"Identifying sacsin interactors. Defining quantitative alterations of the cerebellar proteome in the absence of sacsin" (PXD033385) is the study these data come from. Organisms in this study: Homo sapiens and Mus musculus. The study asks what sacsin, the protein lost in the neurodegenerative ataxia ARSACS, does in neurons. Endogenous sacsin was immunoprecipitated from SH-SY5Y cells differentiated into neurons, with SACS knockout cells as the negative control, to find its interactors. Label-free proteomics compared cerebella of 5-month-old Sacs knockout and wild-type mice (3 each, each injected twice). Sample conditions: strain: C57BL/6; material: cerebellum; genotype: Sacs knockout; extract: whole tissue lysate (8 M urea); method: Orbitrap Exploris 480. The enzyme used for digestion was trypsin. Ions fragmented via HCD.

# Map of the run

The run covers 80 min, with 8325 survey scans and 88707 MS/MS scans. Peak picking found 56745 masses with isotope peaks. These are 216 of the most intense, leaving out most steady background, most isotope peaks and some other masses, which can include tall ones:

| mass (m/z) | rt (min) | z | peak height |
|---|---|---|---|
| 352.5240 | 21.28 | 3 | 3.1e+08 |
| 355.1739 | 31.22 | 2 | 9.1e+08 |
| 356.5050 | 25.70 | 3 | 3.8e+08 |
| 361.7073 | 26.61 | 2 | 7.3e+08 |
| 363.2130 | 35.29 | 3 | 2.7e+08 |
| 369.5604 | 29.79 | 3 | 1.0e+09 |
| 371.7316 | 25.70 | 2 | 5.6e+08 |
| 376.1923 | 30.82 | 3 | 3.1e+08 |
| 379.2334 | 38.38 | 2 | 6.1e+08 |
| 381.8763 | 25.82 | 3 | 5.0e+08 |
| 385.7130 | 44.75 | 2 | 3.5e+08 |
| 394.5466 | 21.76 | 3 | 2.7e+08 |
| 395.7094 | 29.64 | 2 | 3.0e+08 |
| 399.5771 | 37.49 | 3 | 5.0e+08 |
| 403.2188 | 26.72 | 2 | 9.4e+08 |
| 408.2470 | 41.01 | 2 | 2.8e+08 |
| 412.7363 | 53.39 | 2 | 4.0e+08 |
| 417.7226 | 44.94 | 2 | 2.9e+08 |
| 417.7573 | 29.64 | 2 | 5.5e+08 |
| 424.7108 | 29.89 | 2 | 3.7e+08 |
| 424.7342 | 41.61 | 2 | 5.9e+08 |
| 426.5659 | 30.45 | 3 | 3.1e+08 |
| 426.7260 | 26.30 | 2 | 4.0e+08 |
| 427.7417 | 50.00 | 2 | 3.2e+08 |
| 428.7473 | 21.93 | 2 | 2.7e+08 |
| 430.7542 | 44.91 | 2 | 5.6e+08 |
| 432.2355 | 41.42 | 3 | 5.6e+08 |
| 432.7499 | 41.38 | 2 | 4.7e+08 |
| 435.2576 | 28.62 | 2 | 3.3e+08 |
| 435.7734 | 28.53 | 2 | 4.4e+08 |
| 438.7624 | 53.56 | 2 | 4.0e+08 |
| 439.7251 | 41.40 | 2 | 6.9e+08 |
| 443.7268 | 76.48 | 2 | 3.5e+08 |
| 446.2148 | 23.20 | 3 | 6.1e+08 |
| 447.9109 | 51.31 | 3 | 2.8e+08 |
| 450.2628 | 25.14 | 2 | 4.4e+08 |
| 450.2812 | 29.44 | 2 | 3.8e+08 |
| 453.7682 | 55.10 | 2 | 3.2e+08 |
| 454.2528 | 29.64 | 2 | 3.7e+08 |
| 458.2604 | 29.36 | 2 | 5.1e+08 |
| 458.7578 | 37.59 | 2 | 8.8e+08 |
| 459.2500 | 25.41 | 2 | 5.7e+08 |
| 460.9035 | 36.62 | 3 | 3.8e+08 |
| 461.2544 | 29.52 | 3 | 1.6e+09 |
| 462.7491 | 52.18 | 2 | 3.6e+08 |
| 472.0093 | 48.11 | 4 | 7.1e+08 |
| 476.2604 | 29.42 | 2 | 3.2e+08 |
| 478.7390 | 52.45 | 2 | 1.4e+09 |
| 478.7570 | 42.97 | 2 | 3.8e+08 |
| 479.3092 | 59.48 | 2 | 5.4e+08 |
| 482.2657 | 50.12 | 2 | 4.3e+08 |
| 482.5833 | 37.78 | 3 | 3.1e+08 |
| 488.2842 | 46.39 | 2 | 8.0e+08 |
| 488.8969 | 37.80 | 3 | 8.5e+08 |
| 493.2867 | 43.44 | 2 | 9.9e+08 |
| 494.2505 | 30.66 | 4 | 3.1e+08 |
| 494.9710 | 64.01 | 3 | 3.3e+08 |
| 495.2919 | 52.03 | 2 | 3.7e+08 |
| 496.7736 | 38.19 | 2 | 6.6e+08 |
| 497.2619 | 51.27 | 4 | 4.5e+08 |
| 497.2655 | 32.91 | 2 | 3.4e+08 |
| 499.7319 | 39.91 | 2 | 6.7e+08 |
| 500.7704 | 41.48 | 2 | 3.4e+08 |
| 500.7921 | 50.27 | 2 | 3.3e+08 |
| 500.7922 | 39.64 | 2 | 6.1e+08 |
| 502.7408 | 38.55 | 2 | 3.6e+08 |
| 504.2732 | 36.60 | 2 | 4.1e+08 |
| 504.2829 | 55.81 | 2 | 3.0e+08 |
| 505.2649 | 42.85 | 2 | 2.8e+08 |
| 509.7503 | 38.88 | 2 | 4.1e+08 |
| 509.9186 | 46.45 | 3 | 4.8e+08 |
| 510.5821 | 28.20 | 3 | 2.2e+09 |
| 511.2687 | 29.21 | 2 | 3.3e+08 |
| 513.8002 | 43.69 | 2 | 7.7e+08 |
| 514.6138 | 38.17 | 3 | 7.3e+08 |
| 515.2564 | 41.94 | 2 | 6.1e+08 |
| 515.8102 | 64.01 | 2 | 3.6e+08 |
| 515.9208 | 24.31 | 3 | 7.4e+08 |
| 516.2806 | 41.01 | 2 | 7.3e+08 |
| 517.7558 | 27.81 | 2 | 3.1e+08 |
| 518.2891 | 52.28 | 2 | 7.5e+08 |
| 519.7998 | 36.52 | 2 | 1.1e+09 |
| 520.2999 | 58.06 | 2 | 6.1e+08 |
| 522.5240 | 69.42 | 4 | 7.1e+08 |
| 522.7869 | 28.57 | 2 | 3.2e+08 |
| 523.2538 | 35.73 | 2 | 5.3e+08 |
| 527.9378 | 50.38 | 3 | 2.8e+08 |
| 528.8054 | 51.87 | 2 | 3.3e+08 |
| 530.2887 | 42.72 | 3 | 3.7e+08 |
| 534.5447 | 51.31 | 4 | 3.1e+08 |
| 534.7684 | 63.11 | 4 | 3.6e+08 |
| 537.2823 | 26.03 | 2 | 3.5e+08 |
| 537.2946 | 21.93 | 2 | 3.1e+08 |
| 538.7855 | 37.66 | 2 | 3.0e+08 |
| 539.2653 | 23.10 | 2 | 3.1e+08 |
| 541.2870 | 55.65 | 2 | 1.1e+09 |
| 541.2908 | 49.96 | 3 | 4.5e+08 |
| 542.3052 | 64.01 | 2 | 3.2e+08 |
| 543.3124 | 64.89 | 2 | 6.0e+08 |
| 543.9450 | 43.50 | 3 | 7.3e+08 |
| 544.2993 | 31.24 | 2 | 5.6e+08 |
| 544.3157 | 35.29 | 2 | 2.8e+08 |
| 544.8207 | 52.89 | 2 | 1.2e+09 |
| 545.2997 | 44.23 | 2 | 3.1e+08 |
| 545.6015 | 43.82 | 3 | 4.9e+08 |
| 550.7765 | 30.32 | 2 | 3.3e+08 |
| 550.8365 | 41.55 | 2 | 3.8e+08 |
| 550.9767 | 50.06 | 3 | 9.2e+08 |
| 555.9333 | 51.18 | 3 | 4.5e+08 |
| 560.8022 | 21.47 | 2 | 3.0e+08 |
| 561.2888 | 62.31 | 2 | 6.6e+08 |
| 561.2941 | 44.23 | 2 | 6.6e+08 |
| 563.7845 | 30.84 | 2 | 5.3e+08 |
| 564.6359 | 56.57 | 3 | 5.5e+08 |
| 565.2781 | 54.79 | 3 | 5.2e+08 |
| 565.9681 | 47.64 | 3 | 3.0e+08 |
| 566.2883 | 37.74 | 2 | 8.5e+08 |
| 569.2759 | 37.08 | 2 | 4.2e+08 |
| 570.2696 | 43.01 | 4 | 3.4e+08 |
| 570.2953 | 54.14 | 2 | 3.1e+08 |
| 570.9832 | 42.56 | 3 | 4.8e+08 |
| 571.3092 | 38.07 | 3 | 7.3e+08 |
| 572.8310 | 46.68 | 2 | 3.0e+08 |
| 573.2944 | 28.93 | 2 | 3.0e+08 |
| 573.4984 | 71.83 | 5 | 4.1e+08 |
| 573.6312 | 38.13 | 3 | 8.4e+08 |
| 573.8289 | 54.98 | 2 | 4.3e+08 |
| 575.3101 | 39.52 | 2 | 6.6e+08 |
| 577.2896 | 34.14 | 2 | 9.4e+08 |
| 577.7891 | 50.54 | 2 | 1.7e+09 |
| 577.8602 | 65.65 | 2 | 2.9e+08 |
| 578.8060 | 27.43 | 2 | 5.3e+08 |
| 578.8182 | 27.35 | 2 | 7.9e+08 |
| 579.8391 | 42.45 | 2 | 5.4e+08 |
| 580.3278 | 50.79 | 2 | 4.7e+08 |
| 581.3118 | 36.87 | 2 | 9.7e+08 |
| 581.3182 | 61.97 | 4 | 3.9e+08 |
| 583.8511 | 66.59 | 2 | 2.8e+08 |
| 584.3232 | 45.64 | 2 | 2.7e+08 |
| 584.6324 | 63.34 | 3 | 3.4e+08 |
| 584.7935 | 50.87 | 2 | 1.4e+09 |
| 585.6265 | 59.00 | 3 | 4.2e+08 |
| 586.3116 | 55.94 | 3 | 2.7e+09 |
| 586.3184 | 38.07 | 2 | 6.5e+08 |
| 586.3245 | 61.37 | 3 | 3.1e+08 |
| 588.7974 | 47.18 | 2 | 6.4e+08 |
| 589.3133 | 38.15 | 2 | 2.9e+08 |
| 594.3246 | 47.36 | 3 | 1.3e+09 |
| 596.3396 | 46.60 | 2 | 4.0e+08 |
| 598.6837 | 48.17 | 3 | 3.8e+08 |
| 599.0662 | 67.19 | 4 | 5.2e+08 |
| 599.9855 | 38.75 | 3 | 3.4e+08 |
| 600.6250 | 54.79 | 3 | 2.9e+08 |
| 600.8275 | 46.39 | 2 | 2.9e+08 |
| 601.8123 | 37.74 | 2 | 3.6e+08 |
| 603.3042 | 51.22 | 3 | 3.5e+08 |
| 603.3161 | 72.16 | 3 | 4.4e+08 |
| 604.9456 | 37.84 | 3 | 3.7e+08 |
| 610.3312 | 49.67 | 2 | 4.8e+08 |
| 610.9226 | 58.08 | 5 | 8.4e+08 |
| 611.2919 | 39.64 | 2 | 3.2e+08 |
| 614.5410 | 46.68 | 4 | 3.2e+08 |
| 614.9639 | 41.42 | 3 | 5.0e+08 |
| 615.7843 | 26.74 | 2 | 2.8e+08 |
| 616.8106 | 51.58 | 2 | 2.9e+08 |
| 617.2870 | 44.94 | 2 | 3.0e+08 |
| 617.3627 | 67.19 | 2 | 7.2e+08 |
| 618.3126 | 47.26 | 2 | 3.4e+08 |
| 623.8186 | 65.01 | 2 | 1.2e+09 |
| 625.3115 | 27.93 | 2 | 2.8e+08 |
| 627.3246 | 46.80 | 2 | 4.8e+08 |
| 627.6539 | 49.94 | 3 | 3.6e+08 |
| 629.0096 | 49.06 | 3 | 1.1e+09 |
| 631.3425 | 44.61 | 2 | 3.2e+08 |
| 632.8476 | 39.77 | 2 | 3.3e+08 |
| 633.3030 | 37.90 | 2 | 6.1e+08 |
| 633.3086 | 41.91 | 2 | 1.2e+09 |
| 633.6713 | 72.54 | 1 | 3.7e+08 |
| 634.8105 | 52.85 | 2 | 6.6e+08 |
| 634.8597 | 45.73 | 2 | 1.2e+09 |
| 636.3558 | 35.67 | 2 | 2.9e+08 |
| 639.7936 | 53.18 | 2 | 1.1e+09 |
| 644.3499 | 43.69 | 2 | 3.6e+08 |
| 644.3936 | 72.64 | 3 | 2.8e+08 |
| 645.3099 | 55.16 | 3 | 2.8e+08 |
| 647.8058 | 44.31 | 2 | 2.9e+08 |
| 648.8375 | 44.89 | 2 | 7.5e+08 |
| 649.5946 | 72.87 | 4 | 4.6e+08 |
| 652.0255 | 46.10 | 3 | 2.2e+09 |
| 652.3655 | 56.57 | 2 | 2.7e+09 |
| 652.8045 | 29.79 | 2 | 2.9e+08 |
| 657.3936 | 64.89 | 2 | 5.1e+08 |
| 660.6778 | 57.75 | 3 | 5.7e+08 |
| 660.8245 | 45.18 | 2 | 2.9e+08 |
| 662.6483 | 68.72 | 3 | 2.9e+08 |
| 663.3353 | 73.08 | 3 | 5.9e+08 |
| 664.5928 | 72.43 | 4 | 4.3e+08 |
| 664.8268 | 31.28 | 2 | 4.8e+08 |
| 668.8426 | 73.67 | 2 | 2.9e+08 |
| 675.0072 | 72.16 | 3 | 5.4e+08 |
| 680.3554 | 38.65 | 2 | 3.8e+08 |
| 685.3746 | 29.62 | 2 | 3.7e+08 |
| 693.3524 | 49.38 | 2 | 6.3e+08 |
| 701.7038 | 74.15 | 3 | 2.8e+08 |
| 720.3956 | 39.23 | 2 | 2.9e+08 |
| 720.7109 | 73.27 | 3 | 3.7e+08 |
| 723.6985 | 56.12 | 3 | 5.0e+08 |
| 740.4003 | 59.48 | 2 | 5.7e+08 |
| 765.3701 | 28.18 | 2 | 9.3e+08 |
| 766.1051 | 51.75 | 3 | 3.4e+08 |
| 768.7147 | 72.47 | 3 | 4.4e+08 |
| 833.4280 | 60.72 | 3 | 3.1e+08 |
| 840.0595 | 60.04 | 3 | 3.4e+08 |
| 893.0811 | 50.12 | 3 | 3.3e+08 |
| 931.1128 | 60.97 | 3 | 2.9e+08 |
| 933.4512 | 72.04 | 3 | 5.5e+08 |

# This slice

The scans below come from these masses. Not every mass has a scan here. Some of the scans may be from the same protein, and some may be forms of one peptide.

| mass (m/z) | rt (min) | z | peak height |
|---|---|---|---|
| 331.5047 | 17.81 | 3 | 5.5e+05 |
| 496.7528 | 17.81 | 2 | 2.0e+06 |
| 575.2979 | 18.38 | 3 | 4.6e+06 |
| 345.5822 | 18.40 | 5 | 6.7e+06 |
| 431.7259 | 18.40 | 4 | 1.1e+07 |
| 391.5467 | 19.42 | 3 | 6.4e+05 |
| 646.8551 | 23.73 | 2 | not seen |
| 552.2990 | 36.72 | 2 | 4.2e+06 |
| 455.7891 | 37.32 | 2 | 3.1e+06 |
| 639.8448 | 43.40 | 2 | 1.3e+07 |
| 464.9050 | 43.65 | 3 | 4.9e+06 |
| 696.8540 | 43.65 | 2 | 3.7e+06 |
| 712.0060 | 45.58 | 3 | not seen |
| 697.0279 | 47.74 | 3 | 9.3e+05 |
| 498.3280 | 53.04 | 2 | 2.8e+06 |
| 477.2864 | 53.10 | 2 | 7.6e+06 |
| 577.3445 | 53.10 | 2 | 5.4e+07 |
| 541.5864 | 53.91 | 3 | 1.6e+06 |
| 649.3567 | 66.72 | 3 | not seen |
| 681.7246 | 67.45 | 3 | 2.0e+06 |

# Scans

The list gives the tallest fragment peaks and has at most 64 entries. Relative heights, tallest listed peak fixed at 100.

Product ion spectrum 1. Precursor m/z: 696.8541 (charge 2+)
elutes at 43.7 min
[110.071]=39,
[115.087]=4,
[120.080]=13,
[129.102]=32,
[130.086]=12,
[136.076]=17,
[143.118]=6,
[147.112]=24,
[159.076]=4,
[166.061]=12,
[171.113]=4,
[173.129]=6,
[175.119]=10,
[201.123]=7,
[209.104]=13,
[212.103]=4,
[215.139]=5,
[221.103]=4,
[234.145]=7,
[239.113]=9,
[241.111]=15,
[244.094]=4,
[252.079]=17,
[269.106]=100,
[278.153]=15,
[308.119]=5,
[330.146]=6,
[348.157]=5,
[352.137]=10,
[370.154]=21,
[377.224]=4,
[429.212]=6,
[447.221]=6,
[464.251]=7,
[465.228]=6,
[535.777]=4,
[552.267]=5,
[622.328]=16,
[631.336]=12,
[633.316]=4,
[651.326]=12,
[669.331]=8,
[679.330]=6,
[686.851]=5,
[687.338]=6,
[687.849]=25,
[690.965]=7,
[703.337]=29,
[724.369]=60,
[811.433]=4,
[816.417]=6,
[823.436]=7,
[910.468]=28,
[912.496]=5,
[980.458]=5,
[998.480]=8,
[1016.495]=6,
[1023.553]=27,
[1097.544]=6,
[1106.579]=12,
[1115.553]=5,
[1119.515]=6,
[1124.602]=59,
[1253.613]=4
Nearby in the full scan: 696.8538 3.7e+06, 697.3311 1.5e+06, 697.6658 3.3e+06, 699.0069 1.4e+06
Ranking:
1. MHTISVPYSVMK 99%
Identified fragments: 110.071 -> immonium H | 129.102 -> y1-H2O | 130.086 -> y1-NH3 | 136.076 -> immonium Y | 147.112 -> y1 | 173.129 -> internal IS-CO | 201.123 -> internal IS | 215.139 -> internal TI | 221.103 -> internal HT-H2O | 239.113 -> internal HT | 241.111 -> a2 | 269.106 -> b2 | 278.153 -> y2 | 330.146 -> internal PYS-H2O | 348.157 -> internal PYS | 370.154 -> b3 | 377.224 -> y3 | 447.221 -> internal SVPY | 464.251 -> y4 | 465.228 -> b8²⁺ | 622.328 -> y11-H2O²⁺ | 631.336 -> y11²⁺ | 651.326 -> b6-H2O | 669.331 -> b6 | 687.849 -> p-H2O²⁺ | 724.369 -> y6 | 823.436 -> y7 | 910.468 -> y8 | 998.480 -> b9-H2O | 1023.553 -> y9 | 1097.544 -> b10-H2O | 1106.579 -> y10-H2O | 1115.553 -> b10 | 1124.602 -> y10

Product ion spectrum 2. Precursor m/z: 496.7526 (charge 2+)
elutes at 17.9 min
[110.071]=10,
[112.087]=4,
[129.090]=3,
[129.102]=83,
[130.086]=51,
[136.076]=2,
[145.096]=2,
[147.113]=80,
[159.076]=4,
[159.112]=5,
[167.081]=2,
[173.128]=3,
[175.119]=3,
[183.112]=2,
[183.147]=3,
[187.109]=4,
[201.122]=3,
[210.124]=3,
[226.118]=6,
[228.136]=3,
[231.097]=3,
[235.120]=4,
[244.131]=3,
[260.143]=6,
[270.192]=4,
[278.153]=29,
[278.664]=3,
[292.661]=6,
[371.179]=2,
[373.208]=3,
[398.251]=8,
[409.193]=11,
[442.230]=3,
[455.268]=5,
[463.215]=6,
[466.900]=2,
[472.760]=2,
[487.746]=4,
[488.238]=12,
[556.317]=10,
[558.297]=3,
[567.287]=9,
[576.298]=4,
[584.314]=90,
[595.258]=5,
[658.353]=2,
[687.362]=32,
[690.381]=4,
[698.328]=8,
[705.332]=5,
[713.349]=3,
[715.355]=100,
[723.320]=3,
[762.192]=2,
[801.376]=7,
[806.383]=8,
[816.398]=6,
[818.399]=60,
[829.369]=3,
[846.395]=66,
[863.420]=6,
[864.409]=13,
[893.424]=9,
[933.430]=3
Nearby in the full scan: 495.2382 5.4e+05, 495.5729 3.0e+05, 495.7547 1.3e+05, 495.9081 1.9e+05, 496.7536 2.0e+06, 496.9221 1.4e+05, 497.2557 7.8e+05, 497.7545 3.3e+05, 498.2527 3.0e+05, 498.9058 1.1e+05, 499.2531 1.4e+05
Ranking:
1. RLQGEMMK 99%
Identified fragments: 112.087 -> immonium R-NH3 | 129.102 -> y1-H2O | 130.086 -> y1-NH3 | 147.113 -> y1 | 260.143 -> y2-H2O | 270.192 -> b2 | 278.153 -> y2 | 292.661 -> b5²⁺ | 398.251 -> b3 | 409.193 -> y3 | 455.268 -> b4 | 487.746 -> p-H2O²⁺ | 488.238 -> p-NH3²⁺ | 556.317 -> a5 | 567.287 -> b5-NH3 | 584.314 -> b5 | 595.258 -> y5 | 687.362 -> a6 | 698.328 -> b6-NH3 | 715.355 -> b6 | 723.320 -> y6 | 818.399 -> a7 | 829.369 -> b7-NH3 | 846.395 -> b7

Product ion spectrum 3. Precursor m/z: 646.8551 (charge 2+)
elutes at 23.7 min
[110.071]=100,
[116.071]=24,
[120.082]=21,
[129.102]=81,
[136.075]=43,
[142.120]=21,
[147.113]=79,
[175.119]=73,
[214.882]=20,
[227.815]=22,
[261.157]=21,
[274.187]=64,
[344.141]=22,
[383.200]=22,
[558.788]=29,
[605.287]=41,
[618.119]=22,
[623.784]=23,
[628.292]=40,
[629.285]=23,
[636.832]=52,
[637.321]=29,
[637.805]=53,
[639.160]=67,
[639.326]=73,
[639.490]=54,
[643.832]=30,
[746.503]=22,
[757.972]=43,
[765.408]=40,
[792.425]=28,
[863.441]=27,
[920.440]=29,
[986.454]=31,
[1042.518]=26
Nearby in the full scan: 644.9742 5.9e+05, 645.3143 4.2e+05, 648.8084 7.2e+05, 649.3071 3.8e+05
Ranking: not identified

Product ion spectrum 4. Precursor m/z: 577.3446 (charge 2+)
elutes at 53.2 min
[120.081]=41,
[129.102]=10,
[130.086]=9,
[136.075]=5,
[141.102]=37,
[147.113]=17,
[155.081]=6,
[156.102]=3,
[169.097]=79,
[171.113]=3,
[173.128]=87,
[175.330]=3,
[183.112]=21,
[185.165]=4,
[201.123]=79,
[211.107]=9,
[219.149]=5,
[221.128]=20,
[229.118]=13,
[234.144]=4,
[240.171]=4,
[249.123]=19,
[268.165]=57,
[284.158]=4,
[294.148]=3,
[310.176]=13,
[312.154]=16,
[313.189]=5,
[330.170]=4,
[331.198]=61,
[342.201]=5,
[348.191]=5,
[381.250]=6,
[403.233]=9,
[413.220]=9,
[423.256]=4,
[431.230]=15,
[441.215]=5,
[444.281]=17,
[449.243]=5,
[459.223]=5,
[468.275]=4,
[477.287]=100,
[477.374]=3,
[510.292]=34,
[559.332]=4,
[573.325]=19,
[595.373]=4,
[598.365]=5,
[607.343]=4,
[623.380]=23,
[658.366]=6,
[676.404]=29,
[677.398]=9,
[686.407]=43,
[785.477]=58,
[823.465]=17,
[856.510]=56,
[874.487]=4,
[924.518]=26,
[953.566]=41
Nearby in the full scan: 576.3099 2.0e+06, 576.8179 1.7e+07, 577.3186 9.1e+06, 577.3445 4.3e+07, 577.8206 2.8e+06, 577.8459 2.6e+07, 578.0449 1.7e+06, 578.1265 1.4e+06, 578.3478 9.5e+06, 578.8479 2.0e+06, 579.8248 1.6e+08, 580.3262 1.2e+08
Ranking:
1. SIPAVLEIPSK 99%
Identified fragments: 129.102 -> y1-H2O | 130.086 -> y1-NH3 | 141.102 -> internal PA-CO | 147.113 -> y1 | 169.097 -> internal PA | 171.113 -> internal AV | 173.128 -> a2 | 183.112 -> b2-H2O | 201.123 -> b2 | 234.144 -> y2 | 268.165 -> internal PAV | 313.189 -> y3-H2O | 331.198 -> y3 | 342.201 -> internal VLE | 381.250 -> internal IPAV | 444.281 -> y4 | 477.287 -> y9²⁺ | 510.292 -> internal PAVLE | 573.325 -> y5 | 623.380 -> internal PAVLEI | 686.407 -> y6 | 785.477 -> y7 | 856.510 -> y8 | 953.566 -> y9

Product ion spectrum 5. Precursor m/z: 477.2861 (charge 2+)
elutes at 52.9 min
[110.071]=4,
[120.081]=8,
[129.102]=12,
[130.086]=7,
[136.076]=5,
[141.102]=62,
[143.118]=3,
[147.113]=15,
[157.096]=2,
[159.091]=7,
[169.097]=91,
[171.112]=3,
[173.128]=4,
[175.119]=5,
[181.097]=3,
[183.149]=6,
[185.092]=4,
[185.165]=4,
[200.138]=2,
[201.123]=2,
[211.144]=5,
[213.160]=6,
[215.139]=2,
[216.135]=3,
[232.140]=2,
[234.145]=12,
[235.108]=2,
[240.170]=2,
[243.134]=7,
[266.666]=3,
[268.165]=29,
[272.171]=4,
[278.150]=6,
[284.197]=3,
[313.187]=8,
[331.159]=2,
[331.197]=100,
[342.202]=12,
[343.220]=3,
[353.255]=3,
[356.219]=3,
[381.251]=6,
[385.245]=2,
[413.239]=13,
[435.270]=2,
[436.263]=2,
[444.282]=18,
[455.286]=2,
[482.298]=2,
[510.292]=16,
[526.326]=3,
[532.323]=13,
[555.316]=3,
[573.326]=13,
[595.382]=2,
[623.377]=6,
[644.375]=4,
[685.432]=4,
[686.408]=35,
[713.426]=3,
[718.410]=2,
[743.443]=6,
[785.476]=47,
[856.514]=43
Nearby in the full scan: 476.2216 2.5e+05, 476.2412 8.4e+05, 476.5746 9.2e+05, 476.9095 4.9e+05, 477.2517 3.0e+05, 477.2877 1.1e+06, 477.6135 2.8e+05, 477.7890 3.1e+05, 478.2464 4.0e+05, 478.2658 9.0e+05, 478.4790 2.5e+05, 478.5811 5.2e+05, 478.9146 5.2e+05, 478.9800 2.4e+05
Against scan 4, this peptide measures about 200.12 Da lighter. The two peak together, so the shorter may have broken off the longer in the ion source. The peaks in common include scan 4's y1, y2, y3, y4, y5, y6, y7 and y8.
Ranking:
1. PAVLEIPSK 99%
Identified fragments: 129.102 -> y1-H2O | 130.086 -> y1-NH3 | 141.102 -> a2 | 143.118 -> internal AV-CO | 147.113 -> y1 | 157.096 -> internal PS-CO | 169.097 -> b2 | 171.112 -> internal AV | 183.149 -> internal IP-CO | 185.092 -> internal PS | 185.165 -> internal VL-CO | 211.144 -> internal IP | 213.160 -> internal VL | 215.139 -> internal LE-CO | 216.135 -> y2-H2O | 234.145 -> y2 | 240.170 -> a3 | 243.134 -> internal LE | 268.165 -> b3 | 284.197 -> internal AVL | 313.187 -> y3-H2O | 331.197 -> y3 | 342.202 -> internal VLE | 353.255 -> a4 | 356.219 -> internal LEI | 381.251 -> b4 | 413.239 -> internal AVLE | 444.282 -> y4 | 455.286 -> internal VLEI | 482.298 -> a5 | 510.292 -> b5 | 555.316 -> y5-H2O | 573.326 -> y5 | 595.382 -> a6 | 623.377 -> b6 | 686.408 -> y6 | 785.476 -> y7 | 856.514 -> y8

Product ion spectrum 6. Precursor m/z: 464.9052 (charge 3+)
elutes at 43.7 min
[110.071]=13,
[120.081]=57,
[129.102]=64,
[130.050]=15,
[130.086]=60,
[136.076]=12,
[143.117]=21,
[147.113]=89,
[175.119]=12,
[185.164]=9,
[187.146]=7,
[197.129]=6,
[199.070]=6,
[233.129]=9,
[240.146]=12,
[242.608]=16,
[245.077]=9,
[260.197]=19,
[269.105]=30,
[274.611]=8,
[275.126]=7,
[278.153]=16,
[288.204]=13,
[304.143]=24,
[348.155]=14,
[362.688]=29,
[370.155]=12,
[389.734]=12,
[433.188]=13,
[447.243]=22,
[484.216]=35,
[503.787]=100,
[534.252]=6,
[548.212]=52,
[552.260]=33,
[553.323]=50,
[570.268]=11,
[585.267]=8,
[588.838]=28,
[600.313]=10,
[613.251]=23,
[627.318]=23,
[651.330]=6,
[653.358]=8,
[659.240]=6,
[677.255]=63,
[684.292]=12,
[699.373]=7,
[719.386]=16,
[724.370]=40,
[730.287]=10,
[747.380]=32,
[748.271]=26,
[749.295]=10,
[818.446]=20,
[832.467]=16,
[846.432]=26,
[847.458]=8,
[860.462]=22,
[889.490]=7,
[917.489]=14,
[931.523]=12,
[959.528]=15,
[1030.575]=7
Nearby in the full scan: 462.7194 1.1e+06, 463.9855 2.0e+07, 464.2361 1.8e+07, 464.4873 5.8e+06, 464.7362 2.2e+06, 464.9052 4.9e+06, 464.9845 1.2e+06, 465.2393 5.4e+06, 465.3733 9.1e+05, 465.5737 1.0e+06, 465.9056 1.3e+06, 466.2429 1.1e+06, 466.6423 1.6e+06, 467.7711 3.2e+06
Same neutral mass as scan 1, at another charge and at about the same time. The peaks in common include scan 1's b2, b3, y1, y2 and y6.
Ranking:
1. MHTISVPYSVMK 99%
Identified fragments: 110.071 -> immonium H | 129.102 -> y1-H2O | 130.086 -> y1-NH3 | 136.076 -> immonium Y | 147.113 -> y1 | 269.105 -> b2 | 278.153 -> y2 | 348.155 -> internal PYS | 362.688 -> y6²⁺ | 370.155 -> b3 | 552.260 -> b5-H2O | 570.268 -> b5 | 627.318 -> y5 | 651.330 -> b6-H2O | 724.370 -> y6

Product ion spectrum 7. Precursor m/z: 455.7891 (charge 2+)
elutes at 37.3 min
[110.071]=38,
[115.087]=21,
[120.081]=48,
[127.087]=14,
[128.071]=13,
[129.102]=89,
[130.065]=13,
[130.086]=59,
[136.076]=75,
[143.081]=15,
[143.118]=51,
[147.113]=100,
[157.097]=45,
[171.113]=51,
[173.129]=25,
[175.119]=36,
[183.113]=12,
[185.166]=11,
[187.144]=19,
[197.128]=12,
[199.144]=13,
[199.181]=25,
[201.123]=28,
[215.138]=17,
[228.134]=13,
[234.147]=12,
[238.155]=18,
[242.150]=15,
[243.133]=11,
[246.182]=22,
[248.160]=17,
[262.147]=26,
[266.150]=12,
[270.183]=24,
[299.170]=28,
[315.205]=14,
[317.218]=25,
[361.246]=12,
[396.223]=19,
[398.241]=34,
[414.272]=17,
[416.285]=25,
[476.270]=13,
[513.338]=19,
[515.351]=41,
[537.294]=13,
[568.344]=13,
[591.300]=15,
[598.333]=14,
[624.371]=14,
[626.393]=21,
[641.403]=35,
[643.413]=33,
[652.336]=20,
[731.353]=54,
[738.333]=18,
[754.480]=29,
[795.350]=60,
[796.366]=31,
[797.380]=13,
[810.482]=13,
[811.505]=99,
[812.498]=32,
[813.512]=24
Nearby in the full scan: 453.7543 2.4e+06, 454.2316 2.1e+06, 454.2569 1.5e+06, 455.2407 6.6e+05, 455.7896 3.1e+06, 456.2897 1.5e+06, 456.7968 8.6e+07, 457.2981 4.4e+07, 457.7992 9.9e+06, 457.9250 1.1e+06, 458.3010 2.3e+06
Ranking:
1. PGLQVVVAK 99%
Identified fragments: 127.087 -> a2 | 129.102 -> y1-H2O | 130.086 -> y1-NH3 | 147.113 -> y1 | 201.123 -> y2-NH3 | 270.183 -> internal VVA | 299.170 -> internal GLQ | 317.218 -> y3 | 396.223 -> b4 | 398.241 -> internal GLQV | 416.285 -> y4 | 515.351 -> y5 | 626.393 -> y6-NH3 | 643.413 -> y6 | 813.512 -> y8

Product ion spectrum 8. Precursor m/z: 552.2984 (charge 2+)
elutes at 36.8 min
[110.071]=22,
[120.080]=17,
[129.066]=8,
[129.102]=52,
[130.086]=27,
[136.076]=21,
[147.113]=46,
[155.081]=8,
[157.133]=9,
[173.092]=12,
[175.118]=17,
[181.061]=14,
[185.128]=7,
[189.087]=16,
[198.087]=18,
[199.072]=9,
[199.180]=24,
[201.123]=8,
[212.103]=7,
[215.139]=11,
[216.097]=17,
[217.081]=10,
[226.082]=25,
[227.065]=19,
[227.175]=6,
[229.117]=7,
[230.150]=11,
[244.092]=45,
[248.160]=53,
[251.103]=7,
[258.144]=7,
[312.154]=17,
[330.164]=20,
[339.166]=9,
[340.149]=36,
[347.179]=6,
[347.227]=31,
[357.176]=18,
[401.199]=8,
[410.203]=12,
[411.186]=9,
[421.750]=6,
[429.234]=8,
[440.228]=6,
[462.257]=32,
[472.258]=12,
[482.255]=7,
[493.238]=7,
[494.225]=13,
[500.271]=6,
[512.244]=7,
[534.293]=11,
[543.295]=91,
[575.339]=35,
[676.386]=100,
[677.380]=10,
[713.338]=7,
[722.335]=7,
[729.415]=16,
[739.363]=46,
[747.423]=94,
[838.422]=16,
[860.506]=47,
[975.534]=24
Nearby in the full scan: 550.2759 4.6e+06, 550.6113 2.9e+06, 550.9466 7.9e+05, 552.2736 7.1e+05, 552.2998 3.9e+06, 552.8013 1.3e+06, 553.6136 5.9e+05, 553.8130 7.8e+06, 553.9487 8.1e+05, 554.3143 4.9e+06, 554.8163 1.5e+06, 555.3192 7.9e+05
Ranking:
1. QDLATLDVTK 99%
Identified fragments: 129.102 -> y1-H2O | 130.086 -> y1-NH3 | 147.113 -> y1 | 155.081 -> internal AT-H2O | 157.133 -> internal LA-CO | 173.092 -> internal AT | 185.128 -> internal LA | 201.123 -> internal VT | 215.139 -> internal TL | 216.097 -> a2 | 226.082 -> b2-H2O | 227.065 -> b2-NH3 | 229.117 -> internal DL | 230.150 -> y2-H2O | 244.092 -> b2 | 248.160 -> y2 | 312.154 -> internal TLD-H2O | 330.164 -> internal TLD | 339.166 -> b3-H2O | 340.149 -> b3-NH3 | 347.227 -> y3 | 357.176 -> b3 | 410.203 -> b4-H2O | 411.186 -> b4-NH3 | 421.750 -> y8-H2O²⁺ | 429.234 -> internal TLDV | 462.257 -> y4 | 543.295 -> p-H2O²⁺ | 575.339 -> y5 | 676.386 -> y6 | 729.415 -> y7-H2O | 739.363 -> b7-H2O | 747.423 -> y7 | 838.422 -> b8-H2O | 860.506 -> y8 | 975.534 -> y9

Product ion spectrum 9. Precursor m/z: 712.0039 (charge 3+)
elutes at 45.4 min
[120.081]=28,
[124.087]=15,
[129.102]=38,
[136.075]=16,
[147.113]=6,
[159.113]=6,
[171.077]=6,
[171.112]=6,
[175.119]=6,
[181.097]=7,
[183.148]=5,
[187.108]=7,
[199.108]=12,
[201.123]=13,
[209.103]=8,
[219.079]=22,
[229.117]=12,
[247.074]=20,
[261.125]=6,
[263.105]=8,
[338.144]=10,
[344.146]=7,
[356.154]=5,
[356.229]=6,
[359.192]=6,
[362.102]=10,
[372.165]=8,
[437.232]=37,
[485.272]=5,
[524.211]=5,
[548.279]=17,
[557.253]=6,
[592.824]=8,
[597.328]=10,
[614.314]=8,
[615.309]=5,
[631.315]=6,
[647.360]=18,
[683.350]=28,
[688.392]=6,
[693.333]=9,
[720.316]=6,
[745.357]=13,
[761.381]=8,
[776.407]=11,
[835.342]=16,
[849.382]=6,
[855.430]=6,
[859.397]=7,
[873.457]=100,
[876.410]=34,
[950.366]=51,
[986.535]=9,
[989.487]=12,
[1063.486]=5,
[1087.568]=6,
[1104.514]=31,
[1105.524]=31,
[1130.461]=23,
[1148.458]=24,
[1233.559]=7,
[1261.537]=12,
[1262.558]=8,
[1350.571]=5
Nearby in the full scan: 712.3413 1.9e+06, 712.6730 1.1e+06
Ranking:
1. DRGPMYDDPTLPEGWTRK 99%
Identified fragments: 129.102 -> y1-H2O | 136.075 -> immonium Y | 147.113 -> y1 | 437.232 -> y7²⁺ | 524.211 -> b9²⁺ | 557.253 -> b5 | 592.824 -> y10²⁺ | 647.360 -> y5 | 720.316 -> b6 | 776.407 -> y6 | 835.342 -> b7 | 873.457 -> y7 | 950.366 -> b8 | 986.535 -> y8 | 1087.568 -> y9 | 1130.461 -> b10-H2O | 1148.458 -> b10 | 1233.559 -> a11 | 1261.537 -> b11

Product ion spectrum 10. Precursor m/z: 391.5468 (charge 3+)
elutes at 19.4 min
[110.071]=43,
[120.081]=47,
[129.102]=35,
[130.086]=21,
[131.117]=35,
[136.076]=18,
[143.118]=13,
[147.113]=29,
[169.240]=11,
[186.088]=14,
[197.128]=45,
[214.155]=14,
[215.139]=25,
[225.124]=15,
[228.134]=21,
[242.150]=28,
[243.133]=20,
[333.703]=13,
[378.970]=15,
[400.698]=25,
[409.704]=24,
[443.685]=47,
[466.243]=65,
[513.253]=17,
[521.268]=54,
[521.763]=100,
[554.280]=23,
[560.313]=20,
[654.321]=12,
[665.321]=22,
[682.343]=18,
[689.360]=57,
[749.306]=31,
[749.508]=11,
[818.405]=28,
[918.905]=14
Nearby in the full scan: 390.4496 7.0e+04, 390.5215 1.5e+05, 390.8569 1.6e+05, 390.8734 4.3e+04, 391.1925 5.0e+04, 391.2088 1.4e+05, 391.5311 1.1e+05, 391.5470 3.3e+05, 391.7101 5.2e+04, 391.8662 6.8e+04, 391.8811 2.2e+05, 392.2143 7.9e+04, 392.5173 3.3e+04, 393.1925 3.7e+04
Ranking:
1. LQLEEERQK 99%
Identified fragments: 129.102 -> y1-H2O | 130.086 -> y1-NH3 | 147.113 -> y1 | 214.155 -> a2 | 215.139 -> internal LE-CO | 225.124 -> b2-NH3 | 242.150 -> b2 | 243.133 -> internal LE | 400.698 -> y6-H2O²⁺ | 409.704 -> y6²⁺ | 466.243 -> y7²⁺ | 521.268 -> y8-H2O²⁺ | 521.763 -> y8-NH3²⁺ | 560.313 -> y4 | 689.360 -> y5 | 818.405 -> y6

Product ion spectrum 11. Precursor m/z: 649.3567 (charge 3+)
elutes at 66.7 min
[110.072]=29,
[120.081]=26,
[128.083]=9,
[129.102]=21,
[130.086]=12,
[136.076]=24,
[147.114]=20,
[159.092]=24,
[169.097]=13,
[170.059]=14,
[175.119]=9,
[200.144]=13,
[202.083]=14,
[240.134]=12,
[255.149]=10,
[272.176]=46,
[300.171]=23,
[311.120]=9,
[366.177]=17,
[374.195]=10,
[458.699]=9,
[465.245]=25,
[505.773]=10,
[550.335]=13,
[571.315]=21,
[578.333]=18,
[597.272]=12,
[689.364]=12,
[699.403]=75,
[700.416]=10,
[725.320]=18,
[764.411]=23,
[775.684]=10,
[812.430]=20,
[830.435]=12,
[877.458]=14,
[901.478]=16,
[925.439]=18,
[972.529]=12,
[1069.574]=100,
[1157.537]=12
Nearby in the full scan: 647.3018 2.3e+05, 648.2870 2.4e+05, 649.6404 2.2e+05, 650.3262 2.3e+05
Ranking:
1. WLVIDHIPAAMPTVTGPK 90%
Identified fragments: 110.072 -> immonium H | 129.102 -> y1-H2O | 130.086 -> y1-NH3 | 147.114 -> y1 | 159.092 -> immonium W | 169.097 -> internal PA | 240.134 -> internal PAA | 272.176 -> a2 | 300.171 -> b2 | 366.177 -> internal IDH | 465.245 -> internal VIDH | 699.403 -> y7 | 764.411 -> b6 | 812.430 -> y8-H2O | 830.435 -> y8 | 901.478 -> y9 | 972.529 -> y10 | 1069.574 -> y11

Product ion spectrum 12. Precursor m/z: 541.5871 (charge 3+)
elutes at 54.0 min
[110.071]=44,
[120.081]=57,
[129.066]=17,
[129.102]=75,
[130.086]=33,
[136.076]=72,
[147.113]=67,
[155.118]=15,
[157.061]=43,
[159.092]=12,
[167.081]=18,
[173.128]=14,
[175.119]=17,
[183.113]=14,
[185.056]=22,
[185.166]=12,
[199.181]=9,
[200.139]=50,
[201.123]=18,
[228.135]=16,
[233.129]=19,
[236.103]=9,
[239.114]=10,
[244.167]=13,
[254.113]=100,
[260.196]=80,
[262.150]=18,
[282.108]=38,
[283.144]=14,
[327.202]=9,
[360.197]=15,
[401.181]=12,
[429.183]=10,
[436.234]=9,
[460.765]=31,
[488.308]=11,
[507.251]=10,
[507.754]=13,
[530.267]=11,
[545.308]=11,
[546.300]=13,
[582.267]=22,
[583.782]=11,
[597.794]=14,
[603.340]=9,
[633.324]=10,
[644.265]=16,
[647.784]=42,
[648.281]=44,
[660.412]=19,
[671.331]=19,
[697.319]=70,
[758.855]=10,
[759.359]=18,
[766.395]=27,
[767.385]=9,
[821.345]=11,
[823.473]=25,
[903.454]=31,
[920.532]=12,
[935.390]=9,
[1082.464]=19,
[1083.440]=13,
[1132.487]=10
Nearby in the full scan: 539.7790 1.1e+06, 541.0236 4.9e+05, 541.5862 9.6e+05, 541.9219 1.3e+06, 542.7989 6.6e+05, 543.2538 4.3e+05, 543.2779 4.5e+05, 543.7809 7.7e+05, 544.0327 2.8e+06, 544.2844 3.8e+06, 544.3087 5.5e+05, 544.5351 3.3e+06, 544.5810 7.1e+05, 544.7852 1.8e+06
Ranking:
1. DS(-18.01)PFYQHYDLDLK 50%
2. D(-18.01)SPFYQHYDLDLK 35%
The peaks do not settle the modification site.
Identified fragments for the leading candidate: 110.071 -> immonium H | 120.081 -> immonium F | 129.102 -> y1-H2O | 130.086 -> y1-NH3 | 136.076 -> immonium Y | 147.113 -> y1 | 157.061 -> a2 | 167.081 -> internal S(-18.01)P | 185.056 -> b2 | 254.113 -> a3 | 260.196 -> y2 | 282.108 -> b3 | 401.181 -> a4 | 429.183 -> b4 | 488.308 -> y4 | 507.251 -> y8-H2O²⁺ | 507.754 -> y8-NH3²⁺ | 597.794 -> y9²⁺ | 603.340 -> y5 | 671.331 -> y10²⁺ | 766.395 -> y6 | 903.454 -> y7

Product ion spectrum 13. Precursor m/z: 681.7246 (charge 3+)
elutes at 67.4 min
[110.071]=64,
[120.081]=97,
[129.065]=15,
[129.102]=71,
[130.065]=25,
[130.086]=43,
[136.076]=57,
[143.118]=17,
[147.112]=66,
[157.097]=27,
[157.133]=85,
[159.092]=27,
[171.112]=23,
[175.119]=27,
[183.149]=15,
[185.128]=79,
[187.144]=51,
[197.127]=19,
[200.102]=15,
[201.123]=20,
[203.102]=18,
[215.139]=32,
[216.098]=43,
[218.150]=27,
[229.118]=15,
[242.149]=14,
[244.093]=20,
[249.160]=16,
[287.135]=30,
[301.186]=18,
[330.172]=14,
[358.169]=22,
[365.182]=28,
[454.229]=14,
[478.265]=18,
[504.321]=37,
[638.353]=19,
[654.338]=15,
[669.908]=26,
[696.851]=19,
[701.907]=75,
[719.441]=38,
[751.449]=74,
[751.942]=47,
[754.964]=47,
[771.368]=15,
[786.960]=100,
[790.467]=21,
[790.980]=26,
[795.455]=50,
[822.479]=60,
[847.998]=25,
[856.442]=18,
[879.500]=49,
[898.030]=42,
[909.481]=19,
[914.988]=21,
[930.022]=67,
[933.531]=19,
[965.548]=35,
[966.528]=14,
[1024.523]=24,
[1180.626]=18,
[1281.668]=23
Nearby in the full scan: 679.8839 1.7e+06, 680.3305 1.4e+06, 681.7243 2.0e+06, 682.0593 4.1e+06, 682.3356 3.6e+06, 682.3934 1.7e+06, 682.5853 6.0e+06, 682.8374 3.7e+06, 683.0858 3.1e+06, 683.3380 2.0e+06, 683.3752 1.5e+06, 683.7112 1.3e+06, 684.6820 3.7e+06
Ranking:
1. LATNAAVTVLRVDQIIM(+15.99)AK 99%
Identified fragments: 129.102 -> y1-H2O | 130.086 -> y1-NH3 | 147.112 -> y1 | 157.133 -> a2 | 185.128 -> b2 | 201.123 -> y2-NH3 | 218.150 -> y2 | 242.149 -> internal AAV | 287.135 -> internal ATN | 301.186 -> y3-CH4SO | 358.169 -> internal ATNA | 365.182 -> y3 | 454.229 -> b5-NH3 | 478.265 -> y4 | 669.908 -> y12-CH4SO²⁺ | 701.907 -> y12²⁺ | 754.964 -> y14-CH4SO²⁺ | 786.960 -> y14²⁺ | 822.479 -> y15²⁺ | 879.500 -> y16²⁺ | 898.030 -> y17-CH4SO²⁺ | 930.022 -> y17²⁺ | 965.548 -> y18²⁺

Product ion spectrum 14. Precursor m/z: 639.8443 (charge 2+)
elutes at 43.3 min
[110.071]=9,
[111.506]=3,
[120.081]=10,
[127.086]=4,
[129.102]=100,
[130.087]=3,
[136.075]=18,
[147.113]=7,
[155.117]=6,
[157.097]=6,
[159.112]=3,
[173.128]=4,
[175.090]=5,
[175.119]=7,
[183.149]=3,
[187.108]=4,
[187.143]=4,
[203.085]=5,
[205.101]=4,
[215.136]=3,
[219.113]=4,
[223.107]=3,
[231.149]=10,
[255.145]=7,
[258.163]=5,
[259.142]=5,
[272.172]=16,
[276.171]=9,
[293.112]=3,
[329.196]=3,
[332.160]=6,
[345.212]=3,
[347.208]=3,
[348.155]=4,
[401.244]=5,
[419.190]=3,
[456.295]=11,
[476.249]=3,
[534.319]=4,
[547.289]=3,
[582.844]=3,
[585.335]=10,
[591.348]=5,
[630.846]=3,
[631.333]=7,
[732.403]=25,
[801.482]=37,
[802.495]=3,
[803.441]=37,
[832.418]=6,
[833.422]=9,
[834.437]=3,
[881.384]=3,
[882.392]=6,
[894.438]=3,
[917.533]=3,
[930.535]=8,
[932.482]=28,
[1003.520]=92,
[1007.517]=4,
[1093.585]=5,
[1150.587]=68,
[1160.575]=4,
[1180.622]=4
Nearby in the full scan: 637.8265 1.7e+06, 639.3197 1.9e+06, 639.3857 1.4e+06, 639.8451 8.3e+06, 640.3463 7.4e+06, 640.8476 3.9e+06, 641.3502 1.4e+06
Ranking:
1. KFAEAFEAIPR 99%
Identified fragments: 120.081 -> immonium F | 175.119 -> y1 | 219.113 -> internal FA | 255.145 -> y2-NH3 | 258.163 -> b2-H2O | 259.142 -> b2-NH3 | 272.172 -> y2 | 276.171 -> b2 | 329.196 -> b3-H2O | 347.208 -> b3 | 348.155 -> internal FAE | 419.190 -> internal FAEA | 456.295 -> y4 | 476.249 -> b4 | 547.289 -> b5 | 585.335 -> y5 | 631.333 -> p-NH3²⁺ | 732.403 -> y6 | 803.441 -> y7 | 894.438 -> b8 | 932.482 -> y8 | 1003.520 -> y9 | 1007.517 -> b9 | 1150.587 -> y10

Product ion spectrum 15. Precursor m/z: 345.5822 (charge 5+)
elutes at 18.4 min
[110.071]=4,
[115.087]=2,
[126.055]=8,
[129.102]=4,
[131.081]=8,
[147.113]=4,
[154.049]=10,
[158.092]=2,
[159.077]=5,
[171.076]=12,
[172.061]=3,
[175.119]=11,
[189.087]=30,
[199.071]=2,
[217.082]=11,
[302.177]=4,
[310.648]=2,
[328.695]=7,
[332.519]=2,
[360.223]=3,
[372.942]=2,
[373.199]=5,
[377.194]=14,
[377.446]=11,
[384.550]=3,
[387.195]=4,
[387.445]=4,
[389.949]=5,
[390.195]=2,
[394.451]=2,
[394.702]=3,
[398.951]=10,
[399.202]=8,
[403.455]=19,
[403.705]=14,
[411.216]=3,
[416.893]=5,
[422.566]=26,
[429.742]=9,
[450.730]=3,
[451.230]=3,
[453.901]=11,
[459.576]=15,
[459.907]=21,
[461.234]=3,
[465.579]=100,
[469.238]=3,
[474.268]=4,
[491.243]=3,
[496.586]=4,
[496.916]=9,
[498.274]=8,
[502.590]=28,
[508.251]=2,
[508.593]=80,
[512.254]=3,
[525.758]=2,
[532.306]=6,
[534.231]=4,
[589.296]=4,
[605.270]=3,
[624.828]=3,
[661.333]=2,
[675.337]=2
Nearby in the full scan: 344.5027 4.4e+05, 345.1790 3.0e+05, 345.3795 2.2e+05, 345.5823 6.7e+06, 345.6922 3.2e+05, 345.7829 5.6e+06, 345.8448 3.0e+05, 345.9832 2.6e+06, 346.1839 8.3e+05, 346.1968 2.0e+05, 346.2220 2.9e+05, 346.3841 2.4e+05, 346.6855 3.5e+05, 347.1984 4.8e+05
Ranking:
1. LSEENRHLRDEGLR 99%
Identified fragments: 110.071 -> immonium H | 158.092 -> y1-NH3 | 175.119 -> y1 | 189.087 -> internal SE-CO | 199.071 -> internal SE-H2O | 217.082 -> internal SE | 332.519 -> y8³⁺ | 373.199 -> y6²⁺ | 384.550 -> y9³⁺ | 422.566 -> y10³⁺ | 429.742 -> y7²⁺ | 465.579 -> y11³⁺ | 474.268 -> y4 | 498.274 -> y8²⁺ | 508.593 -> y12³⁺ | 589.296 -> y5 | 624.828 -> y10-NH3²⁺

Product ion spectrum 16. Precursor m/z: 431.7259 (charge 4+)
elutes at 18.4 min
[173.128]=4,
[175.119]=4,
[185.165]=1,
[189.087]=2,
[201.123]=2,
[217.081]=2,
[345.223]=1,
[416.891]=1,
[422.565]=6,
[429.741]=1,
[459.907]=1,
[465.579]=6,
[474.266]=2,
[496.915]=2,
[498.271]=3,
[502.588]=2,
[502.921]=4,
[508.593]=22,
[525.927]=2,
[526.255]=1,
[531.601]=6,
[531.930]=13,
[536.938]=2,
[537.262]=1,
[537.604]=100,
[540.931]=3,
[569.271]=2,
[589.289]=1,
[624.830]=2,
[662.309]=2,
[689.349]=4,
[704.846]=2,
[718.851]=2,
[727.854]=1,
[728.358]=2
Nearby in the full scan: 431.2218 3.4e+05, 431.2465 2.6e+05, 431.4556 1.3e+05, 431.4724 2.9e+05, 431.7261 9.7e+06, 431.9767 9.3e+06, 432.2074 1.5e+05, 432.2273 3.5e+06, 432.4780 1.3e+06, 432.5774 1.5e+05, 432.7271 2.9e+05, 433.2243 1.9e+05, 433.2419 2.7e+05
Same neutral mass as scan 15, at another charge and at about the same time. The peaks in common include that scan's y1, y4, y5, y7²⁺, y8²⁺, y10³⁺, y11³⁺ and y12³⁺.
Ranking:
1. LSEENRHLRDEGLR 99%
Identified fragments: 173.128 -> a2 | 175.119 -> y1 | 189.087 -> internal SE-CO | 201.123 -> b2 | 217.081 -> internal SE | 345.223 -> y3 | 422.565 -> y10³⁺ | 429.741 -> y7²⁺ | 465.579 -> y11³⁺ | 474.266 -> y4 | 498.271 -> y8²⁺ | 508.593 -> y12³⁺ | 537.604 -> y13³⁺ | 589.289 -> y5 | 624.830 -> y10-NH3²⁺ | 689.349 -> y11-NH3²⁺ | 718.851 -> b12²⁺

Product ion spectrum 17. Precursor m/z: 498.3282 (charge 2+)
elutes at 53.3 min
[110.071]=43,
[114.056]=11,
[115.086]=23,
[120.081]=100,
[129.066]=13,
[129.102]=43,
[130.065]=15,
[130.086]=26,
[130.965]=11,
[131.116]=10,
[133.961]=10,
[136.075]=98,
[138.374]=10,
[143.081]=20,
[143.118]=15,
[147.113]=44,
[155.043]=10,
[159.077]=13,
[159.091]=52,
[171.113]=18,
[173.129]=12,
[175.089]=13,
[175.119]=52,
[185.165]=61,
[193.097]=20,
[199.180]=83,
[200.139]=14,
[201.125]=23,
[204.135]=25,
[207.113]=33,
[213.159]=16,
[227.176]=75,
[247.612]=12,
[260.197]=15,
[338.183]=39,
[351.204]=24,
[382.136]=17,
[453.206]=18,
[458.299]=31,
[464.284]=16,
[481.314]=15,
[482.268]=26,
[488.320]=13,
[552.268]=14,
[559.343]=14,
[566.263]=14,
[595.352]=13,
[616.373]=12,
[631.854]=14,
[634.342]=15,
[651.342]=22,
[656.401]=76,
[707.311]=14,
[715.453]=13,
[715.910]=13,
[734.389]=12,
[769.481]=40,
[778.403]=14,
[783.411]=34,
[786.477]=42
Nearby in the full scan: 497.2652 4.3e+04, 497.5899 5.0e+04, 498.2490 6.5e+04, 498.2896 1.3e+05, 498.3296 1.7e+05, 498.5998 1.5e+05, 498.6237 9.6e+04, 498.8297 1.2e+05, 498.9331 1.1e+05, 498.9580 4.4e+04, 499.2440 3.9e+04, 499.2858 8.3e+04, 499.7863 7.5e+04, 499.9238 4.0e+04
Ranking:
1. LLLPTPTIK 95%
Identified fragments: 129.102 -> y1-H2O | 130.086 -> y1-NH3 | 147.113 -> y1 | 199.180 -> a2 | 227.176 -> b2 | 260.197 -> y2 | 458.299 -> y4 | 559.343 -> y5 | 656.401 -> y6 | 769.481 -> y7

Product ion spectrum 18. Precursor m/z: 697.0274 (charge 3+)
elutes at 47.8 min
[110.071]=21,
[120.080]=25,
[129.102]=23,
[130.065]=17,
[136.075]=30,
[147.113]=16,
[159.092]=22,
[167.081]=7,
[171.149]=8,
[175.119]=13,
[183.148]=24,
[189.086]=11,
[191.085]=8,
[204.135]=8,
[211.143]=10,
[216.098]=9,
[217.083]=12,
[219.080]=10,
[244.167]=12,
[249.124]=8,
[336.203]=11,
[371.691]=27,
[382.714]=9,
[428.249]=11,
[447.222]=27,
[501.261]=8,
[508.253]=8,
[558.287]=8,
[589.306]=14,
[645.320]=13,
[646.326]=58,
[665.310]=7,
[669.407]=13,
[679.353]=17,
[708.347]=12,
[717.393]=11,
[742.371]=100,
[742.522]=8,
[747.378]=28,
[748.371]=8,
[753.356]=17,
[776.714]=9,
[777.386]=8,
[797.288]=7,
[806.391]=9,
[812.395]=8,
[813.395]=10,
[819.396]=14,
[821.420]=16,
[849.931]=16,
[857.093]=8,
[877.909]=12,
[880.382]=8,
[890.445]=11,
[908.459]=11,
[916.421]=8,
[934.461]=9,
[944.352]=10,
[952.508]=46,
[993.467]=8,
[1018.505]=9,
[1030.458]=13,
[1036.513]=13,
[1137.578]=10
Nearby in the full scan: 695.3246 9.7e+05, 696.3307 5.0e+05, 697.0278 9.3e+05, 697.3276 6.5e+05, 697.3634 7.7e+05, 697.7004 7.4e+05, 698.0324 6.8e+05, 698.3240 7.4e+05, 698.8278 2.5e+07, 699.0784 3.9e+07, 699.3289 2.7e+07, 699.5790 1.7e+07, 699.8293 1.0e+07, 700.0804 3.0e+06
Ranking:
1. VVHWGELSQTPIPSGPQEK 99%
Identified fragments: 110.071 -> immonium H | 129.102 -> y1-H2O | 147.113 -> y1 | 159.092 -> immonium W | 171.149 -> a2 | 336.203 -> b3 | 371.691 -> y7²⁺ | 501.261 -> y4 | 558.287 -> y5 | 645.320 -> y6 | 708.347 -> b6 | 742.371 -> y7 | 747.378 -> y14-NH3²⁺ | 821.420 -> b7 | 890.445 -> b8-H2O | 908.459 -> b8 | 952.508 -> y9 | 1018.505 -> b9-H2O | 1036.513 -> b9 | 1137.578 -> b10

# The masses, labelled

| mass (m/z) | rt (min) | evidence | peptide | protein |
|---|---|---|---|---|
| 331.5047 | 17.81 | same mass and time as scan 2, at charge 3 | RLQGEMMK | Vapa |
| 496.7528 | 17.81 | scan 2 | RLQGEMMK | Vapa |
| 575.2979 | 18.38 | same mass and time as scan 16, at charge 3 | LSEENRHLRDEGLR | Vapa |
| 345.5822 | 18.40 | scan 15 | LSEENRHLRDEGLR | Vapa |
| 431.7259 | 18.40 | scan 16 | LSEENRHLRDEGLR | Vapa |
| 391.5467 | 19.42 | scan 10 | LQLEEERQK | Lrrfip2 |
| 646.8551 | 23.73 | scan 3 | unlabelled | - |
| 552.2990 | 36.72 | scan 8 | QDLATLDVTK | Eif2s3x (or a close relative) |
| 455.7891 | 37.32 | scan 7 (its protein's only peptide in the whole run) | PGLQVVVAK | KCNN1 (rests on one peptide) |
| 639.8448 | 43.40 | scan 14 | KFAEAFEAIPR | Cct8 |
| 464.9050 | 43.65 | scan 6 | MHTISVPYSVMK | Dip2b |
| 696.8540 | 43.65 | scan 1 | MHTISVPYSVMK | Dip2b |
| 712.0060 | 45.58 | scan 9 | DRGPMYDDPTLPEGWTRK | Mecp2 |
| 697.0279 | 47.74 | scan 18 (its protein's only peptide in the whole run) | VVHWGELSQTPIPSGPQEK | Ccdc97 (rests on one peptide) |
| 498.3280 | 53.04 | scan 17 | LLLPTPTIK | Ccar1 |
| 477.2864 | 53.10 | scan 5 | PAVLEIPSK | Atp6v1f |
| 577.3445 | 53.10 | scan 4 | SIPAVLEIPSK | Atp6v1f |
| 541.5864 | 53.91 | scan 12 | DS(-18.01)PFYQHYDLDLK (site uncertain) | Rps6ka5 |
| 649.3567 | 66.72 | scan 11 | WLVIDHIPAAMPTVTGPK | Cc2d1a |
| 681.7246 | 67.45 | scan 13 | LATNAAVTVLRVDQIIM(+15.99)AK | Cct8 |

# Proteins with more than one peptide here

- Scans 2, 15 and 16: 2 peptides of Vesicle-associated membrane protein-associated protein A (Vapa, Q9WV55). These scans cover residues 181-202 of its 249 residues.
- Scans 4 and 5: 2 peptides of V-type proton ATPase subunit F (Atp6v1f, Q9D1K2). These scans cover residues 84-94 of its 119 residues.
- Scans 13 and 14: 2 peptides of T-complex protein 1 subunit theta (Cct8, P42932). These scans cover residues 440-450 and 510-528 of its 548 residues.